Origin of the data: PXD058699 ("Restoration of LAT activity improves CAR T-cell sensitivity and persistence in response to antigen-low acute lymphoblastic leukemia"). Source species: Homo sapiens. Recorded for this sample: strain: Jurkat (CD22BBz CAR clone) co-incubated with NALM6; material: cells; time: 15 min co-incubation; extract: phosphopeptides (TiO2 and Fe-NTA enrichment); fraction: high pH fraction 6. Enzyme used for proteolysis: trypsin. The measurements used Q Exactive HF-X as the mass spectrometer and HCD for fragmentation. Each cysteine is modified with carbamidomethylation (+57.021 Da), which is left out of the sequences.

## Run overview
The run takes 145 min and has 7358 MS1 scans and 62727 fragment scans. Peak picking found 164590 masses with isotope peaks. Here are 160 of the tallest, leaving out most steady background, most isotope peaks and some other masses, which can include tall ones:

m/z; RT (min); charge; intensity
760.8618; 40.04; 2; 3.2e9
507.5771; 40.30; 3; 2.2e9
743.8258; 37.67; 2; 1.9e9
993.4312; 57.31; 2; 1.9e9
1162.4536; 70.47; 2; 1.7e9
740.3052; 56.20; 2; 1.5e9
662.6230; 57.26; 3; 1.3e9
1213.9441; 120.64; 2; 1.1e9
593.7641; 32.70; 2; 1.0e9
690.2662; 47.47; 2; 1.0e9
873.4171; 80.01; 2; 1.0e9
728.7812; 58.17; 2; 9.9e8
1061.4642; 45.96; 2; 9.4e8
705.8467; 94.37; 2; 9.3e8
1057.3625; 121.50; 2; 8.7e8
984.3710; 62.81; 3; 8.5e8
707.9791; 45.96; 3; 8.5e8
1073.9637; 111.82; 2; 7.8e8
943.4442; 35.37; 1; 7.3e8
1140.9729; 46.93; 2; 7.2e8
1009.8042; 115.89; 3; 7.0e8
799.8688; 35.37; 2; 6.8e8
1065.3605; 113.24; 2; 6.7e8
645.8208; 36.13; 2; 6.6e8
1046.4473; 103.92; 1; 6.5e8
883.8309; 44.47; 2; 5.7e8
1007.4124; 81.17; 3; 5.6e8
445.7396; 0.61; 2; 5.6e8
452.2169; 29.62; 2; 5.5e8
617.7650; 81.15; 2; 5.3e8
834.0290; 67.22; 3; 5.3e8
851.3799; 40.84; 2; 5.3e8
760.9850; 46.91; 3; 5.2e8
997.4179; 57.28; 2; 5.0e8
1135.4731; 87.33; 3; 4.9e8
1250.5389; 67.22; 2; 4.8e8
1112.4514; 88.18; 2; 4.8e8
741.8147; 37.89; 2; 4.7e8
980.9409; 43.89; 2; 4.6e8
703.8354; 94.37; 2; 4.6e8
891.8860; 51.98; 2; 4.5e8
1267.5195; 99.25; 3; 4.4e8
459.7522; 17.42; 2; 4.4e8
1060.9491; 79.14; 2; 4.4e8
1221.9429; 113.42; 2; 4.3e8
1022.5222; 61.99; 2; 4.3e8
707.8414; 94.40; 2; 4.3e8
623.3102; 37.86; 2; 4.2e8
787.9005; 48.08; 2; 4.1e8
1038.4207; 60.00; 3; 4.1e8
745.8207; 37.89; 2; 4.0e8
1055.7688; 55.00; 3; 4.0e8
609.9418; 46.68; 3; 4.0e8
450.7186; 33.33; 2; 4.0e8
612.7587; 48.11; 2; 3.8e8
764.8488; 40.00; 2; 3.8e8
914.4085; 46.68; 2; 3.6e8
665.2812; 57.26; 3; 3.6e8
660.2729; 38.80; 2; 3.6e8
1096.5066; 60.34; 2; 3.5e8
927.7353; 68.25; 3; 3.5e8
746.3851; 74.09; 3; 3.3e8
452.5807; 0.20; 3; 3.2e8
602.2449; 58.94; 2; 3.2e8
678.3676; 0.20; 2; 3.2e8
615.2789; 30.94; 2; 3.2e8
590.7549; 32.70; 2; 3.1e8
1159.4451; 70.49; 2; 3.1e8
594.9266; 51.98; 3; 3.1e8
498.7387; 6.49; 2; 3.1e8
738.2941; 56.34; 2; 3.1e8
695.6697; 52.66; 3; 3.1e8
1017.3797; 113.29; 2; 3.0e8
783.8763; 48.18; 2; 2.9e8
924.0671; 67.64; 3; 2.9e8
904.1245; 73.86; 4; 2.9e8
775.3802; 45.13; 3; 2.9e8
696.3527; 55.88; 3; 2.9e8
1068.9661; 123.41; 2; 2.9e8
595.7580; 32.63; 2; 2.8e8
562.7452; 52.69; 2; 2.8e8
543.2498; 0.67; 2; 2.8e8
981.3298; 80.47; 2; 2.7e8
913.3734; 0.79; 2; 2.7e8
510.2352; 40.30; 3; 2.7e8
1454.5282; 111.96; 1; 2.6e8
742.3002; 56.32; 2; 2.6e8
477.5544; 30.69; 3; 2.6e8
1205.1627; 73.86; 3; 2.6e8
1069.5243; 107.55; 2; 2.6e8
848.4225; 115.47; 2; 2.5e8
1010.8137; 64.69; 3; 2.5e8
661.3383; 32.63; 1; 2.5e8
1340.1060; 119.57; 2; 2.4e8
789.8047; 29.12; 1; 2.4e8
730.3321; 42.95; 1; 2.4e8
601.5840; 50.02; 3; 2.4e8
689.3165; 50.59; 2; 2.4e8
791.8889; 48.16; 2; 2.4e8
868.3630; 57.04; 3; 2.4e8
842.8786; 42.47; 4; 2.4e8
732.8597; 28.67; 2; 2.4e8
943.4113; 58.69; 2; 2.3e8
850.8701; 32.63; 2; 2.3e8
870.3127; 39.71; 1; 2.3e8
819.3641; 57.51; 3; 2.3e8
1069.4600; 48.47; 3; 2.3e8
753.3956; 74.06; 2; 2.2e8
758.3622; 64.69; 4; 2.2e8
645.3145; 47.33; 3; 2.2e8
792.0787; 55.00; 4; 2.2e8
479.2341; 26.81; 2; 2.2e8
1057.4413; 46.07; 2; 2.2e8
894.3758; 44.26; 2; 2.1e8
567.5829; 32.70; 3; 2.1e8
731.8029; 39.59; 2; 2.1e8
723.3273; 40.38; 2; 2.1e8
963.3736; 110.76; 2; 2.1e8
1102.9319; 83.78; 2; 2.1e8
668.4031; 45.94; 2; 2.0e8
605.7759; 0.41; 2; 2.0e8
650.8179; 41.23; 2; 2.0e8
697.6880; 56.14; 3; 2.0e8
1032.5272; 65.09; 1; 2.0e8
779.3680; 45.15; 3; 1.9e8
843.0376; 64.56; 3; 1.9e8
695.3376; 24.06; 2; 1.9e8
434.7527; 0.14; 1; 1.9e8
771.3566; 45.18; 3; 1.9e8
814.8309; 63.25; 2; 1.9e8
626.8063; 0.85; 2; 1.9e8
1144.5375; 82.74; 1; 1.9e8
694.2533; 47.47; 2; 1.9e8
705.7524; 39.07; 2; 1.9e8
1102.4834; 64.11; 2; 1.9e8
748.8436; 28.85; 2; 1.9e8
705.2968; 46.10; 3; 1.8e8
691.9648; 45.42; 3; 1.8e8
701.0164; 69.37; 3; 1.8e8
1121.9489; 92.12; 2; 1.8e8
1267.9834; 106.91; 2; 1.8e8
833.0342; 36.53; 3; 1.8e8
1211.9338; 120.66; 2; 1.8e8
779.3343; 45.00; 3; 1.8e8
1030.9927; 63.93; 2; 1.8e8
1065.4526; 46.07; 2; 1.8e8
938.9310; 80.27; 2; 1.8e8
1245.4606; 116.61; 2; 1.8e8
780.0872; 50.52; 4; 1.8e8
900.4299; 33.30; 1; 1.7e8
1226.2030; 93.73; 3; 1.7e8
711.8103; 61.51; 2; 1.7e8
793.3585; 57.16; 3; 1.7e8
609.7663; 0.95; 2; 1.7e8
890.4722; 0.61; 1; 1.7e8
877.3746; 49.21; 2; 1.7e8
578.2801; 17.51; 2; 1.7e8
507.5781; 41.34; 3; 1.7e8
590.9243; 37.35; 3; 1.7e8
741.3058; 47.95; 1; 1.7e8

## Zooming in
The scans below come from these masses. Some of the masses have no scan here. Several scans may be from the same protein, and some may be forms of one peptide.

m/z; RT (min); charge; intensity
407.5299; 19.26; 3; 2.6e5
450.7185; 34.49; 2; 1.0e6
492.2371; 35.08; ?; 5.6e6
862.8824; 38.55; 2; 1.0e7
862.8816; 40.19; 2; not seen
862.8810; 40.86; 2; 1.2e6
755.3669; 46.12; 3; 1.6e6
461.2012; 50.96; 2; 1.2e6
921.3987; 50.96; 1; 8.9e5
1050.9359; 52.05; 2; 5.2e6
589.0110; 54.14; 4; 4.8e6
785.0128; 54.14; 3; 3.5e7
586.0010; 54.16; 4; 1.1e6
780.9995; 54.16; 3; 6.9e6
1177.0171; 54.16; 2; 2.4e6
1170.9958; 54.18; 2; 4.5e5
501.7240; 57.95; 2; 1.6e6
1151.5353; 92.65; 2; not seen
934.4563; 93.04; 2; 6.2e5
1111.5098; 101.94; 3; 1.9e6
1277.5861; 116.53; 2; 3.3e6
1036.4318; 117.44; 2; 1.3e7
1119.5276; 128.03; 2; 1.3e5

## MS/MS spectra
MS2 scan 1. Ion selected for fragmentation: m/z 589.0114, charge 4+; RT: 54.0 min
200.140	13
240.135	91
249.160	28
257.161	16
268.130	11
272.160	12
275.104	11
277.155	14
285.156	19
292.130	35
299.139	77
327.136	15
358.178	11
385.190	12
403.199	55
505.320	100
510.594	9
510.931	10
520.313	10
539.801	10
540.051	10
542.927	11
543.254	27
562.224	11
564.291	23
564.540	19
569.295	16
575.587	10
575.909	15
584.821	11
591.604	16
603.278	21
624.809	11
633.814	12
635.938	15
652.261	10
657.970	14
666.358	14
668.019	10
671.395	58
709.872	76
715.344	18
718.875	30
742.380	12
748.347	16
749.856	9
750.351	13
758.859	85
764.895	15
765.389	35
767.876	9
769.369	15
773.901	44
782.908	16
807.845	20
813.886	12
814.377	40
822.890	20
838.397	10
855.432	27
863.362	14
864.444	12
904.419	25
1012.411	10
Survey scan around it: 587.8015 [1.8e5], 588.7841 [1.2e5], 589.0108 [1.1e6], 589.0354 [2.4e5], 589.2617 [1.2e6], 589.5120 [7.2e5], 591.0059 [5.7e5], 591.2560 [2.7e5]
Fragment matches:
505.320 y4
758.859 y12-H3PO4²⁺
671.395 y6-H3PO4
904.419 y14-H3PO4²⁺
807.845 y12²⁺
822.890 y13-H3PO4²⁺
285.156 b3
715.344 y11-H3PO4²⁺
257.161 a3
569.295 y9-H3PO4²⁺
769.369 y6
635.938 y14³⁺
863.362 y13-NH3²⁺
385.190 y6²⁺
633.814 y10-H3PO4²⁺
268.130 b3-NH3
838.397 y7-H3PO4
Candidate: GNIYYQSYEHR[+6.0201]S[+79.9663]PS[+79.9663]PNIR[+6.0201]
Conf.: 99%
Protein: BCLAF1 and THRAP3 family member 3 (BCLAF3, A2AJT9)

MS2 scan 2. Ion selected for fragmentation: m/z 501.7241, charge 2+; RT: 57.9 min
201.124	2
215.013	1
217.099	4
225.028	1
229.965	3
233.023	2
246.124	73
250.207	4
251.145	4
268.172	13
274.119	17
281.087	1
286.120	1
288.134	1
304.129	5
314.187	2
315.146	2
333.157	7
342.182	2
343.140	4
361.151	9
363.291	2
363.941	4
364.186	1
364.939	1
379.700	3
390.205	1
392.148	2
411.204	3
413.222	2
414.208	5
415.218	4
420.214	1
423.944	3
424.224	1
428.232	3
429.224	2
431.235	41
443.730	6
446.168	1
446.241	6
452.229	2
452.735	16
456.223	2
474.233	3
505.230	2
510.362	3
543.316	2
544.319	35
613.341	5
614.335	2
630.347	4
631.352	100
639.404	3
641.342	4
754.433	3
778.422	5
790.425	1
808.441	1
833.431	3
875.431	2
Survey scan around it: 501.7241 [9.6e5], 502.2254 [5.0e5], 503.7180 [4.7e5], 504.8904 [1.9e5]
Fragment matches:
631.352 y5
431.235 y3
544.319 y4
274.119 b3-H3PO4
452.735 prec-H3PO4²⁺
268.172 y2
361.151 b4-H3PO4
613.341 y5-H2O
414.208 y3-NH3
778.422 y6
251.145 y2-NH3
474.233 b5-H3PO4
201.124 SL internal
413.222 y3-H2O
225.028 b2
424.224 y7-H3PO4²⁺
364.186 SLY internal
Candidate: GS[+79.9663]FSLYSR[+6.0201]
Conf.: 99%
Protein: Transcription factor 12 (TCF12, Q99081)

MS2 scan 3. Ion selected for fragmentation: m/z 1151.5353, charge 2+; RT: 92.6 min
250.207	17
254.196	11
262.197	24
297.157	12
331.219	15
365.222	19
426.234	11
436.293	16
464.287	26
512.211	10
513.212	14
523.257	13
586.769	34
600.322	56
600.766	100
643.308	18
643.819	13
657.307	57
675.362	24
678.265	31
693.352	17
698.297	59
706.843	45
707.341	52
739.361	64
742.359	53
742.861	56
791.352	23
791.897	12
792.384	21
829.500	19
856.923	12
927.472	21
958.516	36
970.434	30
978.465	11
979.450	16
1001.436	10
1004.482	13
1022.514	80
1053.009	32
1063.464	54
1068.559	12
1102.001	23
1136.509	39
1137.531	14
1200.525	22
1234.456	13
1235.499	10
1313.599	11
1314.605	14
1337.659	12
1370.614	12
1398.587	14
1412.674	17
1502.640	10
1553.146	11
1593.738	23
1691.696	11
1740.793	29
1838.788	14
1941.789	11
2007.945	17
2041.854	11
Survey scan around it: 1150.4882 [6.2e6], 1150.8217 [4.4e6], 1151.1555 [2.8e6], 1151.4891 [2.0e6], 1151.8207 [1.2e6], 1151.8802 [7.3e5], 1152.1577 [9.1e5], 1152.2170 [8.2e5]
Fragment matches:
1136.509 y10-H3PO4
1053.009 y20-H3PO4²⁺
970.434 y8
1740.793 y16-H3PO4
464.287 b5
1102.001 y20²⁺
2007.945 y19-H3PO4
436.293 a5
1314.605 b13-H2O
1838.788 y16
1004.482 y19-H3PO4²⁺
1068.559 b11
1370.614 y12-H3PO4
Candidate: VPPGLPSSVYAPS[+79.9663]PNSDDFNR[+6.0201]
Conf.: 85%
Alternative assignments: another sequence or form, probability 15%
Protein: Transcription factor 12 (TCF12, Q99081)

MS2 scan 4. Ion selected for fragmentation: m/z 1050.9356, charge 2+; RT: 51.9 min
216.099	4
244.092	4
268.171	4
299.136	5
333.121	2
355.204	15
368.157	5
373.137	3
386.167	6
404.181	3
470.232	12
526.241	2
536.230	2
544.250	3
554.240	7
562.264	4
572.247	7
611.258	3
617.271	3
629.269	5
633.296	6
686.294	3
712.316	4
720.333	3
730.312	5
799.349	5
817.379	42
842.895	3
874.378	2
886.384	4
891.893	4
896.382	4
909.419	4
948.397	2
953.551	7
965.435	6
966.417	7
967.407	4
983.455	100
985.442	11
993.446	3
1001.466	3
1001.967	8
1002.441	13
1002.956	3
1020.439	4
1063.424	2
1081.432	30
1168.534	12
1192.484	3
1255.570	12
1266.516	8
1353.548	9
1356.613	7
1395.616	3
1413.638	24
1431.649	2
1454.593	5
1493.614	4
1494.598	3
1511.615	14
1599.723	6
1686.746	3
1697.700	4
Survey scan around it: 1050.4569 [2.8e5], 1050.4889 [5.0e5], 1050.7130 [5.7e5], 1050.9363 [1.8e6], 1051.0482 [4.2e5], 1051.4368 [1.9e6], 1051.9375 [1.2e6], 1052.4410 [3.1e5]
Fragment matches:
983.455 y9-H3PO4
817.379 y7
1081.432 y9
1413.638 y14-H3PO4
355.204 y3
1511.615 y14
1002.441 b11-H2O
470.232 y4
1255.570 y12-H3PO4
1168.534 y11-H3PO4
1353.548 y12
1266.516 y11
572.247 b6-H2O
1356.613 y13-H3PO4
386.167 b5-H2O
1599.723 y15-H3PO4
633.296 y5
629.269 b7-H2O
730.312 b8-H2O
299.136 b4-H2O
1454.593 y13
1697.700 y15
216.099 b3
1020.439 b11
1493.614 y14-H2O
268.171 y2
1686.746 y16-H3PO4
1494.598 y14-NH3
404.181 b5
720.333 y6
874.378 b10-H2O
1063.424 y9-H2O
Candidate: GGTTSWGTSGQPS[+79.9663]PSYDSSR[+6.0201]
Conf.: 99%
Protein: Transcription factor 12 (TCF12, Q99081)

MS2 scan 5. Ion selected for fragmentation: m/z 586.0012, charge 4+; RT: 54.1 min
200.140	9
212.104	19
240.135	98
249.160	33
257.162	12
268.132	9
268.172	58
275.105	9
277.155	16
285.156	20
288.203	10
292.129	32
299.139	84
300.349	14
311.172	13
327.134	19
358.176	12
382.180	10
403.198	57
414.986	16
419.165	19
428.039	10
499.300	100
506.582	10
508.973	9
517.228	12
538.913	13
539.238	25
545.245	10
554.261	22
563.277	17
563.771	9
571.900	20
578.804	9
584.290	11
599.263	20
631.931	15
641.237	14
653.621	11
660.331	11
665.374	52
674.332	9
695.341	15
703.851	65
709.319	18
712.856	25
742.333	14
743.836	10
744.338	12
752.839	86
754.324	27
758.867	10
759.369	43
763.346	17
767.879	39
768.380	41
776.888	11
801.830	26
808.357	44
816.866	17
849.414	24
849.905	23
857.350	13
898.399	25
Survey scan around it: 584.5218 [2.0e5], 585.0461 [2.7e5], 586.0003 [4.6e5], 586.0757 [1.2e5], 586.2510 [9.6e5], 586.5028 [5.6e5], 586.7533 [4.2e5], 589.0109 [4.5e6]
Relative to scan 1, the neutral mass is about 12.04 Da lighter. Shared peaks include that scan's b3. Shifted by that mass, divided by the ion's charge: scan 1's y12²⁺ to 801.830, y14³⁺ to 631.931.
Fragment matches:
499.300 y4
752.839 y12-H3PO4²⁺
665.374 y6-H3PO4
808.357 b7-H2O
801.830 y12²⁺
898.399 y14-H3PO4²⁺
554.261 NIYY internal
285.156 b3
709.319 y11-H3PO4²⁺
563.277 y9-H3PO4²⁺
816.866 y13-H3PO4²⁺
763.346 y6
631.931 y14³⁺
857.350 y13-NH3²⁺
257.162 a3
288.203 y2
382.180 y6²⁺
268.132 b3-NH3
Candidate: GNIYYQSYEHRS[+79.9663]PS[+79.9663]PNIR
Conf.: 95%
Protein: BCLAF1 and THRAP3 family member 3 (BCLAF3, A2AJT9)

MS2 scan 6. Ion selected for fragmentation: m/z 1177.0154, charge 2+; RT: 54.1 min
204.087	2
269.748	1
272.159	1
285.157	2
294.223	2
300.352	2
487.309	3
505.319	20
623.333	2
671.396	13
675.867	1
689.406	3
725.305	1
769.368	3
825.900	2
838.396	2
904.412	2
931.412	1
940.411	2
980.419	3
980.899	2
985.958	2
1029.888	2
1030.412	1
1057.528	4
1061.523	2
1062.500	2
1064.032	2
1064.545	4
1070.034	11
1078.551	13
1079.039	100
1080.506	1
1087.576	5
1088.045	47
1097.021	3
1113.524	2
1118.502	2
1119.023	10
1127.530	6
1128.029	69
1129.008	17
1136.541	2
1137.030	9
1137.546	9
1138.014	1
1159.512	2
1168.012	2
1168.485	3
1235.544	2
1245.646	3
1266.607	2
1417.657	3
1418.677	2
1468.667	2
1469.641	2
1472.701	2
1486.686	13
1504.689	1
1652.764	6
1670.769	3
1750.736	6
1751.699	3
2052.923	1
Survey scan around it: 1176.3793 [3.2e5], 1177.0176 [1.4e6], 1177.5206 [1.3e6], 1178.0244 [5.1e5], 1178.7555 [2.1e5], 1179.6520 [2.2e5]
Same neutral mass as scan 1, at another charge and at about the same time. The peaks in common include scan 1's b3, y4 and y6.
Fragment matches:
1128.029 prec-H3PO4²⁺
505.319 y4
671.396 y6-H3PO4
1486.686 b12-H3PO4
1750.736 b14-H3PO4
1417.657 b11
769.368 y6
1168.485 prec-NH3²⁺
487.309 y4-H2O
285.157 b3
1168.012 prec-H2O²⁺
294.223 y2
1235.544 y9
904.412 y14-H3PO4²⁺
838.396 y7-H3PO4
1266.607 y10-H3PO4
985.958 y15-H3PO4²⁺
1030.412 b16²⁺
Candidate: GNIYYQSYEHR[+6.0201]S[+79.9663]PS[+79.9663]PNIR[+6.0201]
Conf.: 90%
Protein: BCLAF1 and THRAP3 family member 3 (BCLAF3, A2AJT9)

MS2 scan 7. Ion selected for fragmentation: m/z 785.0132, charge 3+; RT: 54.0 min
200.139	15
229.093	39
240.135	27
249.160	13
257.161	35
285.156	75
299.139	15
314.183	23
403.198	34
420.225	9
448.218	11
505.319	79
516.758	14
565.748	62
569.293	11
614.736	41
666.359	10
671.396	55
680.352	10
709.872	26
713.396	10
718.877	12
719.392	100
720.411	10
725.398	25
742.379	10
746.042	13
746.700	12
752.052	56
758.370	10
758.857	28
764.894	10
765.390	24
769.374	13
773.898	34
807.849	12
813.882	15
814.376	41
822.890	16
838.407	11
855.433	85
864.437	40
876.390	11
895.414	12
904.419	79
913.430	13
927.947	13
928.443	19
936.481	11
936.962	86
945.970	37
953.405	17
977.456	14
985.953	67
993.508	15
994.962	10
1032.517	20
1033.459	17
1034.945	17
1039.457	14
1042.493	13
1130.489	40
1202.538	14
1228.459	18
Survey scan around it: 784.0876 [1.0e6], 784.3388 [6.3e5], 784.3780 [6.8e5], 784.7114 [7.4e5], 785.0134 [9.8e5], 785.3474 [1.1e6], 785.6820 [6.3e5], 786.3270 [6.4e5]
The same neutral mass as scan 1, in a different charge state and at about the same time. The peaks in common include scan 1's b3, y4, y6 and y12²⁺.
Fragment matches:
505.319 y4
904.419 y14-H3PO4²⁺
285.156 b3
985.953 y15-H3PO4²⁺
671.396 y6-H3PO4
257.161 a3
758.857 y12-H3PO4²⁺
1034.945 y15²⁺
953.405 y14²⁺
822.890 y13-H3PO4²⁺
769.374 y6
1042.493 y16-H3PO4²⁺
807.849 y12²⁺
448.218 b4
569.293 y9-H3PO4²⁺
420.225 a4
Candidate: GNIYYQSYEHR[+6.0201]S[+79.9663]PS[+79.9663]PNIR[+6.0201]
Conf.: 95%
Protein: BCLAF1 and THRAP3 family member 3 (BCLAF3, A2AJT9)

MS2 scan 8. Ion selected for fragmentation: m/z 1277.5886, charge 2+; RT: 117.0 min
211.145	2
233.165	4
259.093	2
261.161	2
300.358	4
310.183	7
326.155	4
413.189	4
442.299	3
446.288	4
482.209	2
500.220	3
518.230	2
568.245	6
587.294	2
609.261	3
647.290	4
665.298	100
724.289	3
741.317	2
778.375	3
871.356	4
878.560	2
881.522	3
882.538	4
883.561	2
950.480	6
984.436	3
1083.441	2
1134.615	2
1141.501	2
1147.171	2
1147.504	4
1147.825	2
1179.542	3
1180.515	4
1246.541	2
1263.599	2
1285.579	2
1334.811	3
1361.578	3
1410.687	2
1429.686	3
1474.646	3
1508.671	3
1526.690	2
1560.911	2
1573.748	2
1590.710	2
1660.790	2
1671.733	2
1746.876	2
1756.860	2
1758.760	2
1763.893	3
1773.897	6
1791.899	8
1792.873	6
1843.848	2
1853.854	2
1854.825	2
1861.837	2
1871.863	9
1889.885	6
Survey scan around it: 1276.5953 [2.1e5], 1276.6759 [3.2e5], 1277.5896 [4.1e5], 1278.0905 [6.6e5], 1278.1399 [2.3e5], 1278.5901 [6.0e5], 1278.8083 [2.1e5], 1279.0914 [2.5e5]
Fragment matches:
665.298 y6
1871.863 b17-H2O
1791.899 b17-H3PO4
950.480 b9-H3PO4
1889.885 b17
568.245 y5
413.189 PPMS internal
647.290 y6-H2O
326.155 PPM internal
1361.578 b12
1474.646 b13
500.220 PPMSS internal
778.375 y7
1671.733 b15-H2O
1263.599 b12-H3PO4
1758.760 b16-H2O
1246.541 b11
211.145 LP internal
Candidate: LSYPPHSVS[+79.9663]PTDINTSLPPMSSF
Conf.: 70%
Alternative assignments: LSYPPHS[+79.9663]VSPTDINTSLPPMSSF, probability 10%; another sequence or form, probability 20%
Too few site-determining ions to place the modification firmly.
Protein: Transcription factor 12 (TCF12, Q99081)

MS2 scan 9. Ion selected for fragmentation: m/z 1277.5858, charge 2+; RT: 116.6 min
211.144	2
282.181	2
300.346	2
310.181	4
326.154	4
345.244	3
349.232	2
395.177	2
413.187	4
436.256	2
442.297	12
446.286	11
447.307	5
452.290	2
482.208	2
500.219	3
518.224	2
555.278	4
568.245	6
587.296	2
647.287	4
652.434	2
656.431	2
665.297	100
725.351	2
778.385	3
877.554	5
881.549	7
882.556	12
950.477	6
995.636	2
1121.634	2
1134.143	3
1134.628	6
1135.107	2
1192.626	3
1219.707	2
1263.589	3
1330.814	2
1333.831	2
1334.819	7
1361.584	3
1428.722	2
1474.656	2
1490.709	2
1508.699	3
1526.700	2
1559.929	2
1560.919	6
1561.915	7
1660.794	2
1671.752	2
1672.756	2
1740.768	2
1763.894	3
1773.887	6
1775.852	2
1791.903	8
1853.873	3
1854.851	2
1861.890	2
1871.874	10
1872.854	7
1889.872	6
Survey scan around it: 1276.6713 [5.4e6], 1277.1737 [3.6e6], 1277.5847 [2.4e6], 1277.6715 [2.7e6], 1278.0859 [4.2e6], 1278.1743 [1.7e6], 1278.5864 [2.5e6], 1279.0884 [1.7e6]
Fragment matches:
665.297 y6
1871.874 b17-H2O
1791.903 b17-H3PO4
1872.854 b17-NH3
950.477 b9-H3PO4
568.245 y5
1889.872 b17
413.187 PPMS internal
326.154 PPM internal
647.287 y6-H2O
1361.584 b12
778.385 y7
500.219 PPMSS internal
1474.656 b13
211.144 LP internal
1672.756 b15-H2O iso1
1671.752 b15-H2O
Candidate: LSYPPHSVS[+79.9663]PTDINTSLPPMSSF
Conf.: 75%
Alternative assignments: LSYPPHS[+79.9663]VSPTDINTSLPPMSSF, probability 10%; another sequence or form, probability 15%
Too few site-determining ions to place the modification firmly.
Protein: Transcription factor 12 (TCF12, Q99081)

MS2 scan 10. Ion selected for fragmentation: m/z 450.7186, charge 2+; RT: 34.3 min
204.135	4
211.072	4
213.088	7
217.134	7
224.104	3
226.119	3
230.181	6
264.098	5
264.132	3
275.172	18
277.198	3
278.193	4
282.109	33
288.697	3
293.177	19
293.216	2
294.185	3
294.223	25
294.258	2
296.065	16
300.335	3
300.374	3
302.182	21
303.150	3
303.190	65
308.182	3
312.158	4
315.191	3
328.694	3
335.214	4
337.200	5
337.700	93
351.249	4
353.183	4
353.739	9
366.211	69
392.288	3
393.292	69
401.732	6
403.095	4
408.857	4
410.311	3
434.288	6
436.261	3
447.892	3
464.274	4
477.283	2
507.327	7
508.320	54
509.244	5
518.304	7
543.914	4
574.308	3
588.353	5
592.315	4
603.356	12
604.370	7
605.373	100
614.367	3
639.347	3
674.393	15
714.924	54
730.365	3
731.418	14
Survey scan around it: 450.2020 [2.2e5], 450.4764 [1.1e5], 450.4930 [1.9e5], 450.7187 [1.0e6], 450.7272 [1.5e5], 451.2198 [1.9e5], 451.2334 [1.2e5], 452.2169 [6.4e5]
Fragment matches:
605.373 y5
337.700 y6-H3PO4²⁺
366.211 y7-H3PO4²⁺
393.292 y3
303.190 y5²⁺
508.320 y4
294.223 y2
296.065 b3
674.393 y6-H3PO4
731.418 y7-H3PO4
213.088 PD internal
401.732 prec-H3PO4²⁺
312.158 PDV internal
277.198 y2-NH3
294.185 y5-H2O²⁺
Candidate: AGS[+79.9663]PDVLR[+6.0201]
Conf.: 99%
Protein: Zinc finger protein 740 (ZNF740, Q8NDX6)

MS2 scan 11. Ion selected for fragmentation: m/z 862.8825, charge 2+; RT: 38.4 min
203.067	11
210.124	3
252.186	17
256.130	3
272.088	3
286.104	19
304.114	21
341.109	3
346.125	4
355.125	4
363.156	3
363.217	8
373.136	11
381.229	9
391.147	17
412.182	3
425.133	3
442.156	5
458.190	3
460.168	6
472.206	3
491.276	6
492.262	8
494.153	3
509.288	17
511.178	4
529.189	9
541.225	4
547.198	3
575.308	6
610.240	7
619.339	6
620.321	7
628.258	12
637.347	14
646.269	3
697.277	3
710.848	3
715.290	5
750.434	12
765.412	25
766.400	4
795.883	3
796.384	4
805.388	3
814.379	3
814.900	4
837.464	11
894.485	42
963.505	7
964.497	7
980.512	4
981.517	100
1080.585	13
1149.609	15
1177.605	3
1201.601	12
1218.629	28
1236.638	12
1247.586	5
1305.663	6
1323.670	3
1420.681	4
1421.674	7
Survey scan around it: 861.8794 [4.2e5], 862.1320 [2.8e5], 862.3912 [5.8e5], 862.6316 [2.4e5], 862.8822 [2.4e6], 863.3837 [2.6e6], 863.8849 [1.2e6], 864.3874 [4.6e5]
Fragment matches:
981.517 y9
894.485 y8
304.114 b3
286.104 b3-H2O
509.288 y4
391.147 b4
252.186 y2
1149.609 y11-H3PO4
637.347 y5
1080.585 y10
1236.638 y12-H3PO4
750.434 y6
373.136 b4-H2O
203.067 DS internal
837.464 y7
381.229 y3
492.262 y4-NH3
363.217 y3-H2O
964.497 y9-NH3
620.321 y5-NH3
963.505 y9-H2O
575.308 y11-H3PO4²⁺
460.168 b5-H2O
619.339 y5-H2O
491.276 y4-H2O
1247.586 y11
646.269 b7-H3PO4
1323.670 y13-H3PO4
547.198 b6-H3PO4
Candidate: STDSSS[+79.9663]VSGSLQQETK[+4.0251]
Conf.: 98%
Protein: Caspase activity and apoptosis inhibitor 1 (CAAP1, Q9H8G2)

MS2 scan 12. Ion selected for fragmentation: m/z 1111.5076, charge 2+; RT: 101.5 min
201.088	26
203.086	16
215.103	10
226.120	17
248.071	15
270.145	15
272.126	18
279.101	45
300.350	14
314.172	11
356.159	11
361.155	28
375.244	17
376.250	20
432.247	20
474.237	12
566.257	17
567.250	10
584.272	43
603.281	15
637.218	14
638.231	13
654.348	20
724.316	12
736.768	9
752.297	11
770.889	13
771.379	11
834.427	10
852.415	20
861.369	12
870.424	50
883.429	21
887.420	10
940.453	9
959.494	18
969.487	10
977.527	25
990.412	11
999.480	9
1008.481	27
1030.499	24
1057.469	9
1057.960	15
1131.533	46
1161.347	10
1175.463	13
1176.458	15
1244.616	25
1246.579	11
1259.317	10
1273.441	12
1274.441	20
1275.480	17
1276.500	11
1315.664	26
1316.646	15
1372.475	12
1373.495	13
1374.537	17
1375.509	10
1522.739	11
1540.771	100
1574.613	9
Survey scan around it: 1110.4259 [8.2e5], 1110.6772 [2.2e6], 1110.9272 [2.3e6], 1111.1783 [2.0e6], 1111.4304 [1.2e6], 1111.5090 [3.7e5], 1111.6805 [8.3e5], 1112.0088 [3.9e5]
Fragment matches:
1540.771 y14
1131.533 y10
584.272 b6-H3PO4
1315.664 y12
1244.616 y11
1030.499 y9
883.429 y8
654.348 y6
566.257 y10²⁺
770.889 y14²⁺
1522.739 y14-H2O
Candidate: DLGSQT[+79.9663]PQALTFNDGMSEVK[+4.0251]
Conf.: 50%
Alternative assignments: DLGS[+79.9663]QTPQALTFNDGMSEVK[+4.0251], probability 40%
Too few site-determining ions to place the modification firmly.
Protein: Zinc finger and BTB domain-containing protein 14 (ZBTB14, O43829)

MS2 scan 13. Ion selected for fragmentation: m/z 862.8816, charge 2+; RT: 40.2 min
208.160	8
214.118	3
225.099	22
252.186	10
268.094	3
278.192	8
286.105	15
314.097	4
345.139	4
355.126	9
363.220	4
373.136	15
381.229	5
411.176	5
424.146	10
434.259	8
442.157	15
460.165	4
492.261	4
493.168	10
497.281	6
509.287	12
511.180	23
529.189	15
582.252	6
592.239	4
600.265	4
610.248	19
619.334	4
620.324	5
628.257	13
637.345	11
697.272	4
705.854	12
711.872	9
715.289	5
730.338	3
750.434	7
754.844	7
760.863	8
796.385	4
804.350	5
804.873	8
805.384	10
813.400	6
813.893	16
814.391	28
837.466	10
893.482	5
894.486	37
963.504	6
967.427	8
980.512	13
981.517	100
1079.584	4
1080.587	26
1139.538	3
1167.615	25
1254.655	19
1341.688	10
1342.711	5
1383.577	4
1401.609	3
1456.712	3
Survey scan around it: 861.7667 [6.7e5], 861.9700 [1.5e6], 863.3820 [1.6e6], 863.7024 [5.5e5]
The same precursor as scan 11, but 2 min later. A modification may sit on another residue here, which would move the fragments between the two sites. The peaks in common include scan 11's y3, y4, y5, y6, y7, y8, y9 and y10.
Fragment matches:
981.517 y9
894.486 y8
814.391 prec-H3PO4²⁺ iso1
1080.587 y10
1167.615 y11
1254.655 y12
813.893 prec-H3PO4²⁺
286.105 b3-H3PO4
373.136 b4-H3PO4
509.287 y4
637.345 y5
1341.688 y13
252.186 y2
837.466 y7
750.434 y6
963.504 y9-H2O
381.229 y3
620.324 y5-NH3
363.220 y3-H2O
492.261 y4-NH3
460.165 b5-H3PO4
619.334 y5-H2O
1456.712 y14
Candidate: S[+79.9663]TDSSSVSGSLQQETK[+4.0251]
Conf.: 55%
Alternative assignments: ST[+79.9663]DSSSVSGSLQQETK[+4.0251], probability 40%
Too few site-determining ions to place the modification firmly.
Protein: Caspase activity and apoptosis inhibitor 1 (CAAP1, Q9H8G2)

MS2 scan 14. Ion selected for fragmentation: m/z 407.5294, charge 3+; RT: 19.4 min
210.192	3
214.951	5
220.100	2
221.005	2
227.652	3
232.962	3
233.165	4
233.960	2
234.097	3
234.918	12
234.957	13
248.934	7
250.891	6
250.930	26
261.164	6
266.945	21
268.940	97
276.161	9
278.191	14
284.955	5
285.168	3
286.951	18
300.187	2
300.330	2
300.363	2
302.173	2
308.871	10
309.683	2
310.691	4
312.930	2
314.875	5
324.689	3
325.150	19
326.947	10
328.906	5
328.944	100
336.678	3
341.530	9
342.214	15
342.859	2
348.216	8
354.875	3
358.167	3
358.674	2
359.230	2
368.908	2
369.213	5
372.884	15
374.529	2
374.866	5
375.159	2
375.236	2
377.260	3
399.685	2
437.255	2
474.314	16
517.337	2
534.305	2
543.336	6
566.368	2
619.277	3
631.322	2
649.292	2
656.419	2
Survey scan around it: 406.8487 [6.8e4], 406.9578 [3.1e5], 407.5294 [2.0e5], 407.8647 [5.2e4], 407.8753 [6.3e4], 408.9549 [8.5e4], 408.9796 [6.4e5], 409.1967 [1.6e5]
Fragment matches:
325.150 b5-H3PO4²⁺
474.314 y4
278.191 y2
543.336 y5-H3PO4
261.164 y2-NH3
374.866 prec-H3PO4³⁺
369.213 b3-H3PO4
377.260 y3
234.097 b3²⁺
300.187 b2
649.292 b5-H3PO4
656.419 y6-H3PO4
Candidate: HR[+6.0201]S[+79.9663]LS[+79.9663]PVPR[+6.0201]
Conf.: 85%
Alternative assignments: another sequence or form, probability 15%
Protein: BCLAF1 and THRAP3 family member 3 (BCLAF3, A2AJT9)

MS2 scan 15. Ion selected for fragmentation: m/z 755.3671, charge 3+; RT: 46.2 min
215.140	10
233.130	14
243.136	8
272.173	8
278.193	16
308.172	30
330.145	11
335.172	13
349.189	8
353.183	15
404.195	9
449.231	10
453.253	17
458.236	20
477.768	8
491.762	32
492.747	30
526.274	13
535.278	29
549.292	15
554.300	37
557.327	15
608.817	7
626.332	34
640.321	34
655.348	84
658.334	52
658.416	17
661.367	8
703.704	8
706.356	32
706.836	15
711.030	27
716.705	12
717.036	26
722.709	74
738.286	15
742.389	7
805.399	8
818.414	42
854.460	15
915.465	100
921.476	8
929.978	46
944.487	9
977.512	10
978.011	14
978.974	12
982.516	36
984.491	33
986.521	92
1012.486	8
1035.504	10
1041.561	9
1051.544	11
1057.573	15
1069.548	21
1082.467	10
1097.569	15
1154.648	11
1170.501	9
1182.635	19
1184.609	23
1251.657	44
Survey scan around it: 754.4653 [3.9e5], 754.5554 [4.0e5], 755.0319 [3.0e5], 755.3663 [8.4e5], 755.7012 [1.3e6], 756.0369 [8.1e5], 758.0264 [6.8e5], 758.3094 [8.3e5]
Fragment matches:
915.465 y8
986.521 y18-H3PO4²⁺
655.348 y6
722.709 prec-H3PO4³⁺
929.978 y17-H3PO4²⁺
1251.657 b12-H3PO4
818.414 y7
554.300 y5
982.516 b9
626.332 b12-H3PO4²⁺
984.491 y9-H3PO4
491.762 b9²⁺
308.172 b3
492.747 y9-H3PO4²⁺
535.278 b10²⁺
1184.609 y11-H3PO4
1069.548 b10
458.236 y8²⁺
1182.635 b11
453.253 y4
854.460 b8
1097.569 y10-H3PO4
549.292 y10-H3PO4²⁺
557.327 b5
526.274 b10-H2O²⁺
978.974 y17²⁺
1051.544 b10-H2O
1082.467 y9
449.231 y8-H2O²⁺
1035.504 y18²⁺
1041.561 a10
349.189 y3-NH3
805.399 y15-H3PO4²⁺
Candidate: GHLSR[+6.0201]PEAQSLS[+79.9663]PYTTSANR[+6.0201]
Conf.: 99%
Protein: Metastasis-associated protein MTA2 (MTA2, O94776)

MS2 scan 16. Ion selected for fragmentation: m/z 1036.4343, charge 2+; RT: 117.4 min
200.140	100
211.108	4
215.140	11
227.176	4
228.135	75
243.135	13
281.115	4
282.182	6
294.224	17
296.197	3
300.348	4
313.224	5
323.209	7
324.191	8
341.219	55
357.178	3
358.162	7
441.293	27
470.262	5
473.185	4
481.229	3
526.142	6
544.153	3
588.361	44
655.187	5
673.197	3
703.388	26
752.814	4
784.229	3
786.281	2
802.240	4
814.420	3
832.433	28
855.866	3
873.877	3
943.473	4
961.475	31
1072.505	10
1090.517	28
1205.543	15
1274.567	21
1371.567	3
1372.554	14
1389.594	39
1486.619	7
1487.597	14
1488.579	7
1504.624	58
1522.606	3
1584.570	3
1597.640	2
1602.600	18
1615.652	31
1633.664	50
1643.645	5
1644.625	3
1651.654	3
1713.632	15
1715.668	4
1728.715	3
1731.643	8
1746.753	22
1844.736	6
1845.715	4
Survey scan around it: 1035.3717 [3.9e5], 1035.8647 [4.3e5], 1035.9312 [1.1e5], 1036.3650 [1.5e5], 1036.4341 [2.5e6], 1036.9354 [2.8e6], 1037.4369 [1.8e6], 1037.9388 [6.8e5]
Fragment matches:
200.140 a2
228.135 b2
1504.624 y12-H3PO4
341.219 b3
1633.664 y13-H3PO4
588.361 y4
1389.594 y11-H3PO4
961.475 y7
832.433 y6
1090.517 y8
441.293 y3
703.388 y5
1746.753 y14-H3PO4
1274.567 y10-H3PO4
1602.600 y12
294.224 y2
1205.543 y9
1713.632 y13-H2O
1372.554 y10
243.135 LE internal
215.140 LE-CO internal
1072.505 y8-H2O
324.191 b3-NH3
1731.643 y13
323.209 b3-H2O
358.162 LED internal
1844.736 y14
470.262 b4
313.224 a3
943.473 y7-H2O
227.176 LL internal
211.108 b2-NH3
473.185 LEDD internal
752.814 y12-H3PO4²⁺
873.877 y14-H3PO4²⁺
814.420 y6-H2O
Candidate: NLLEDDS[+79.9663]DEEEDFFLR[+6.0201]
Conf.: 99%
Protein: Vesicle-associated membrane protein 4 (VAMP4, O75379)

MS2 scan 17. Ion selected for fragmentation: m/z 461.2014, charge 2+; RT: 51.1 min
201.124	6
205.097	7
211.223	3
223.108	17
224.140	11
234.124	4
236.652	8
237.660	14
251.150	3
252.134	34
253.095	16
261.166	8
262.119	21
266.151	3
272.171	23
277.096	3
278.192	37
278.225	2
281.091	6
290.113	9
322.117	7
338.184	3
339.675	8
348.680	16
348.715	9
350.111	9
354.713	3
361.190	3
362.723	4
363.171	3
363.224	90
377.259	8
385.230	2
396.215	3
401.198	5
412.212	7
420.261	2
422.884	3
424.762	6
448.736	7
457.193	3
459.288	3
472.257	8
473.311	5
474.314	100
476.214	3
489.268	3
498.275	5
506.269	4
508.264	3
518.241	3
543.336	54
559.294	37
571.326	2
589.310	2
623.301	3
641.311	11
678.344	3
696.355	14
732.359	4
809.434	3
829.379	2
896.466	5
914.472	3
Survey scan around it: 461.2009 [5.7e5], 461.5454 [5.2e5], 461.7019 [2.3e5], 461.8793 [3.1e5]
Against scan 14, this peptide measures about 299.18 Da lighter. Shared peaks include scan 14's y2, y3 and y4.
Fragment matches:
474.314 y4
543.336 y5-H3PO4
278.192 y2
272.171 y5-H3PO4²⁺
253.095 a2
237.660 y4²⁺
641.311 y5
350.111 b3-H3PO4
261.166 y2-NH3
377.259 y3
412.212 prec-H3PO4²⁺
281.091 b2
623.301 y5-H2O
Candidate: S[+79.9663]LS[+79.9663]PVPR[+6.0201]
Conf.: 99%
Protein: BCLAF1 and THRAP3 family member 3 (BCLAF3, A2AJT9)

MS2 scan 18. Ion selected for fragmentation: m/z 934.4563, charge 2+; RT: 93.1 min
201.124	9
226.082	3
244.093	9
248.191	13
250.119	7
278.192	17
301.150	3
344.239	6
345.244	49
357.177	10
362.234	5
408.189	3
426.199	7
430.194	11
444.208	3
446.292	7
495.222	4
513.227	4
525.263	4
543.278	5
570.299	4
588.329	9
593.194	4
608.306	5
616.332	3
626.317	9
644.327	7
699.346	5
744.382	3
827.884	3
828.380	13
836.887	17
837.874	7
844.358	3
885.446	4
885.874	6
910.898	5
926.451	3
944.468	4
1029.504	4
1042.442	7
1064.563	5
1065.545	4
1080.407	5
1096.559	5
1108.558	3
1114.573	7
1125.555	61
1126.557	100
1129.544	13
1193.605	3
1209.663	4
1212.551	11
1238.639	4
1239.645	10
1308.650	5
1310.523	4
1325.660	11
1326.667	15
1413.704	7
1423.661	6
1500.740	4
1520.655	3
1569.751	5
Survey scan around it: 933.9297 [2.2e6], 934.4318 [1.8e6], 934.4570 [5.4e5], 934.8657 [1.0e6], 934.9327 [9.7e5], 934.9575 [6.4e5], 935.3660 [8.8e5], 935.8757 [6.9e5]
Fragment matches:
248.191 y2
1212.551 y11
430.194 b4
588.329 y5
1042.442 y9
1114.573 y11-H3PO4
1096.559 b11-NH3
543.278 b5
525.263 b5-H2O
944.468 y9-H3PO4
301.150 b3
744.382 y7-H3PO4
Candidate: SVNEILGLAESS[+79.9663]PNEPK[+4.0251]
Conf.: 60%
Alternative assignments: SVNEILGLAES[+79.9663]SPNEPK[+4.0251], probability 30%
Too few site-determining ions to place the modification firmly.
Protein: Caspase activity and apoptosis inhibitor 1 (CAAP1, Q9H8G2)

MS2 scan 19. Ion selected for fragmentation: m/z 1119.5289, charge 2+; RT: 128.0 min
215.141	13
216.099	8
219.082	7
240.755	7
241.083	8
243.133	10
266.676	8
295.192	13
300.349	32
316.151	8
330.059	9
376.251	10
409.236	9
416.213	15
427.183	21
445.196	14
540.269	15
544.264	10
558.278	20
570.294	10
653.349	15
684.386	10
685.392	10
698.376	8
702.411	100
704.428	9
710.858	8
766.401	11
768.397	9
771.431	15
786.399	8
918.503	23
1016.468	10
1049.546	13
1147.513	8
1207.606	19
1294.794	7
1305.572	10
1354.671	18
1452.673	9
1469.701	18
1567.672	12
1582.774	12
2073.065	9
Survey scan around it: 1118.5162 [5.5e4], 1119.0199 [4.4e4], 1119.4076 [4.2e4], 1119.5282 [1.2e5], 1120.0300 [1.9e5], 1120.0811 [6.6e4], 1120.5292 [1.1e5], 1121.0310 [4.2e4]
Fragment matches:
702.411 y7
918.503 y9-H3PO4
427.183 b4-H2O
558.278 b5
1207.606 y12-H3PO4
1469.701 y14-H3PO4
1354.671 y13-H3PO4
653.349 b6-H2O
540.269 b5-H2O
771.431 y8-H3PO4
445.196 b4
215.141 a2
1049.546 y10-H3PO4
295.192 y3
1567.672 y14
1582.774 y15-H3PO4
1016.468 y9
685.392 y7-NH3
684.386 y7-H2O
1305.572 y12
243.133 b2
1452.673 y13
409.236 y4
316.151 LSD internal
786.399 b7
1147.513 y10
Candidate: ELSDLLDFSAMFS[+79.9663]PPVNSGK[+4.0251]
Conf.: 90%
Protein: Transcription factor 12 (TCF12, Q99081)

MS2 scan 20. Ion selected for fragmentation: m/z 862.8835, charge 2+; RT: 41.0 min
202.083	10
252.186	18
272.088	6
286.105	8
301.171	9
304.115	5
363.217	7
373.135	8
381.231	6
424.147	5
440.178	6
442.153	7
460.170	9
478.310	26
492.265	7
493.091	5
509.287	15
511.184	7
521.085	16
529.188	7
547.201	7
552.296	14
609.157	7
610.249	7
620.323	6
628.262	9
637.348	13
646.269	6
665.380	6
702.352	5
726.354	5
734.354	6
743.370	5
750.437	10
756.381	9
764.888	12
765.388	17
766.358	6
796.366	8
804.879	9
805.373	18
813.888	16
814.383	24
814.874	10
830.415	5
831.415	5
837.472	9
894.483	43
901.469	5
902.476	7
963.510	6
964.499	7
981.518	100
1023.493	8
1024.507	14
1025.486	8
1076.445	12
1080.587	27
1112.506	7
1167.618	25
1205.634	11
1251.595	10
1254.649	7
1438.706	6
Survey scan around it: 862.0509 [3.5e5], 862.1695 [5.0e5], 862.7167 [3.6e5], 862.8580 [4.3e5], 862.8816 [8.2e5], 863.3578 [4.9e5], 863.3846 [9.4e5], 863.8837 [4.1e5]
The same precursor as scan 11, but 3 min later. A modification may sit on another residue here, which would move the fragments between the two sites. Shared peaks include scan 11's y3, y4, y5, y6, y7, y8, y9 and y10.
Fragment matches:
981.518 y9
894.483 y8
1080.587 y10
1167.618 y11
814.383 prec-H3PO4²⁺ iso1
252.186 y2
813.888 prec-H3PO4²⁺
509.287 y4
637.348 y5
750.437 y6
837.472 y7
460.170 b5-H3PO4
373.135 b4-H3PO4
286.105 b3-H2O
1254.649 y12
492.265 y4-NH3
547.201 b6-H3PO4
363.217 y3-H2O
964.499 y9-NH3
646.269 b7-H3PO4
1438.706 y14-H3PO4
963.510 y9-H2O
620.323 y5-NH3
381.231 y3
304.115 b3
Candidate: STDS[+79.9663]SSVSGSLQQETK[+4.0251]
Conf.: 85%
Alternative assignments: ST[+79.9663]DSSSVSGSLQQETK[+4.0251], probability 5%
Too few site-determining ions to place the modification firmly.
Protein: Caspase activity and apoptosis inhibitor 1 (CAAP1, Q9H8G2)

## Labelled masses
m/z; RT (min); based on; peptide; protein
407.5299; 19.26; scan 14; HR[+6.0201]S[+79.9663]LS[+79.9663]PVPR[+6.0201]; BCLAF3
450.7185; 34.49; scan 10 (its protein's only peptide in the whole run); AGS[+79.9663]PDVLR[+6.0201]; ZNF740 (rests on one peptide)
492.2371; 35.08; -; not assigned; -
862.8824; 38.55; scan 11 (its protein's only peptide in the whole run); STDSSS[+79.9663]VSGSLQQETK[+4.0251]; CAAP1 (rests on one peptide)
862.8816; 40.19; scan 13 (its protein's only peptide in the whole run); S[+79.9663]TDSSSVSGSLQQETK[+4.0251] (site uncertain); CAAP1 (rests on one peptide)
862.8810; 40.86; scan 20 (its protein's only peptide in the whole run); STDS[+79.9663]SSVSGSLQQETK[+4.0251] (site uncertain); CAAP1 (rests on one peptide)
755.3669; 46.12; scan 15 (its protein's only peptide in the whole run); GHLSR[+6.0201]PEAQSLS[+79.9663]PYTTSANR[+6.0201]; MTA2 (rests on one peptide)
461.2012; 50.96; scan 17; S[+79.9663]LS[+79.9663]PVPR[+6.0201]; BCLAF3
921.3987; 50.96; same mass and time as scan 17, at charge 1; S[+79.9663]LS[+79.9663]PVPR[+6.0201]; BCLAF3
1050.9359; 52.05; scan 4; GGTTSWGTSGQPS[+79.9663]PSYDSSR[+6.0201]; TCF12
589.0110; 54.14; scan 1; GNIYYQSYEHR[+6.0201]S[+79.9663]PS[+79.9663]PNIR[+6.0201]; BCLAF3
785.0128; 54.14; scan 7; GNIYYQSYEHR[+6.0201]S[+79.9663]PS[+79.9663]PNIR[+6.0201]; BCLAF3
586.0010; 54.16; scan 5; GNIYYQSYEHRS[+79.9663]PS[+79.9663]PNIR; BCLAF3
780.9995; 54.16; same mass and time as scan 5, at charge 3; GNIYYQSYEHRS[+79.9663]PS[+79.9663]PNIR; BCLAF3
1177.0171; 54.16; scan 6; GNIYYQSYEHR[+6.0201]S[+79.9663]PS[+79.9663]PNIR[+6.0201]; BCLAF3
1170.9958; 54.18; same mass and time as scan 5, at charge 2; GNIYYQSYEHRS[+79.9663]PS[+79.9663]PNIR; BCLAF3
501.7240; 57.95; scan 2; GS[+79.9663]FSLYSR[+6.0201]; TCF12
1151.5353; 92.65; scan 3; VPPGLPSSVYAPS[+79.9663]PNSDDFNR[+6.0201]; TCF12
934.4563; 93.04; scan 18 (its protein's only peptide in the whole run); SVNEILGLAESS[+79.9663]PNEPK[+4.0251] (site uncertain); CAAP1 (rests on one peptide)
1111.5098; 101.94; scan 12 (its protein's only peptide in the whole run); DLGSQT[+79.9663]PQALTFNDGMSEVK[+4.0251] (site uncertain); ZBTB14 (rests on one peptide)
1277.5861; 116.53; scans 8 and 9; LSYPPHSVS[+79.9663]PTDINTSLPPMSSF (site uncertain); TCF12
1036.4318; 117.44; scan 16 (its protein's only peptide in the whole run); NLLEDDS[+79.9663]DEEEDFFLR[+6.0201]; VAMP4 (rests on one peptide)
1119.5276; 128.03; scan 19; ELSDLLDFSAMFS[+79.9663]PPVNSGK[+4.0251]; TCF12

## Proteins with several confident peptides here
- Scans 1, 5, 6, 7, 14 and 17: 3 peptides of BCLAF1 and THRAP3 family member 3 (BCLAF3, A2AJT9). These scans cover residues 13-21 and 67-84 of its 711 residues.
- Scans 2, 3, 4, 8, 9 and 19: 5 peptides of Transcription factor 12 (TCF12, Q99081). These scans cover residues 16-35, 55-74, 115-122, 186-206 and 275-297 of its 682 residues.
- Scans 11, 13, 18 and 20: 2 peptides of Caspase activity and apoptosis inhibitor 1 (CAAP1, Q9H8G2). These scans cover residues 89-104 and 301-317 of its 361 residues.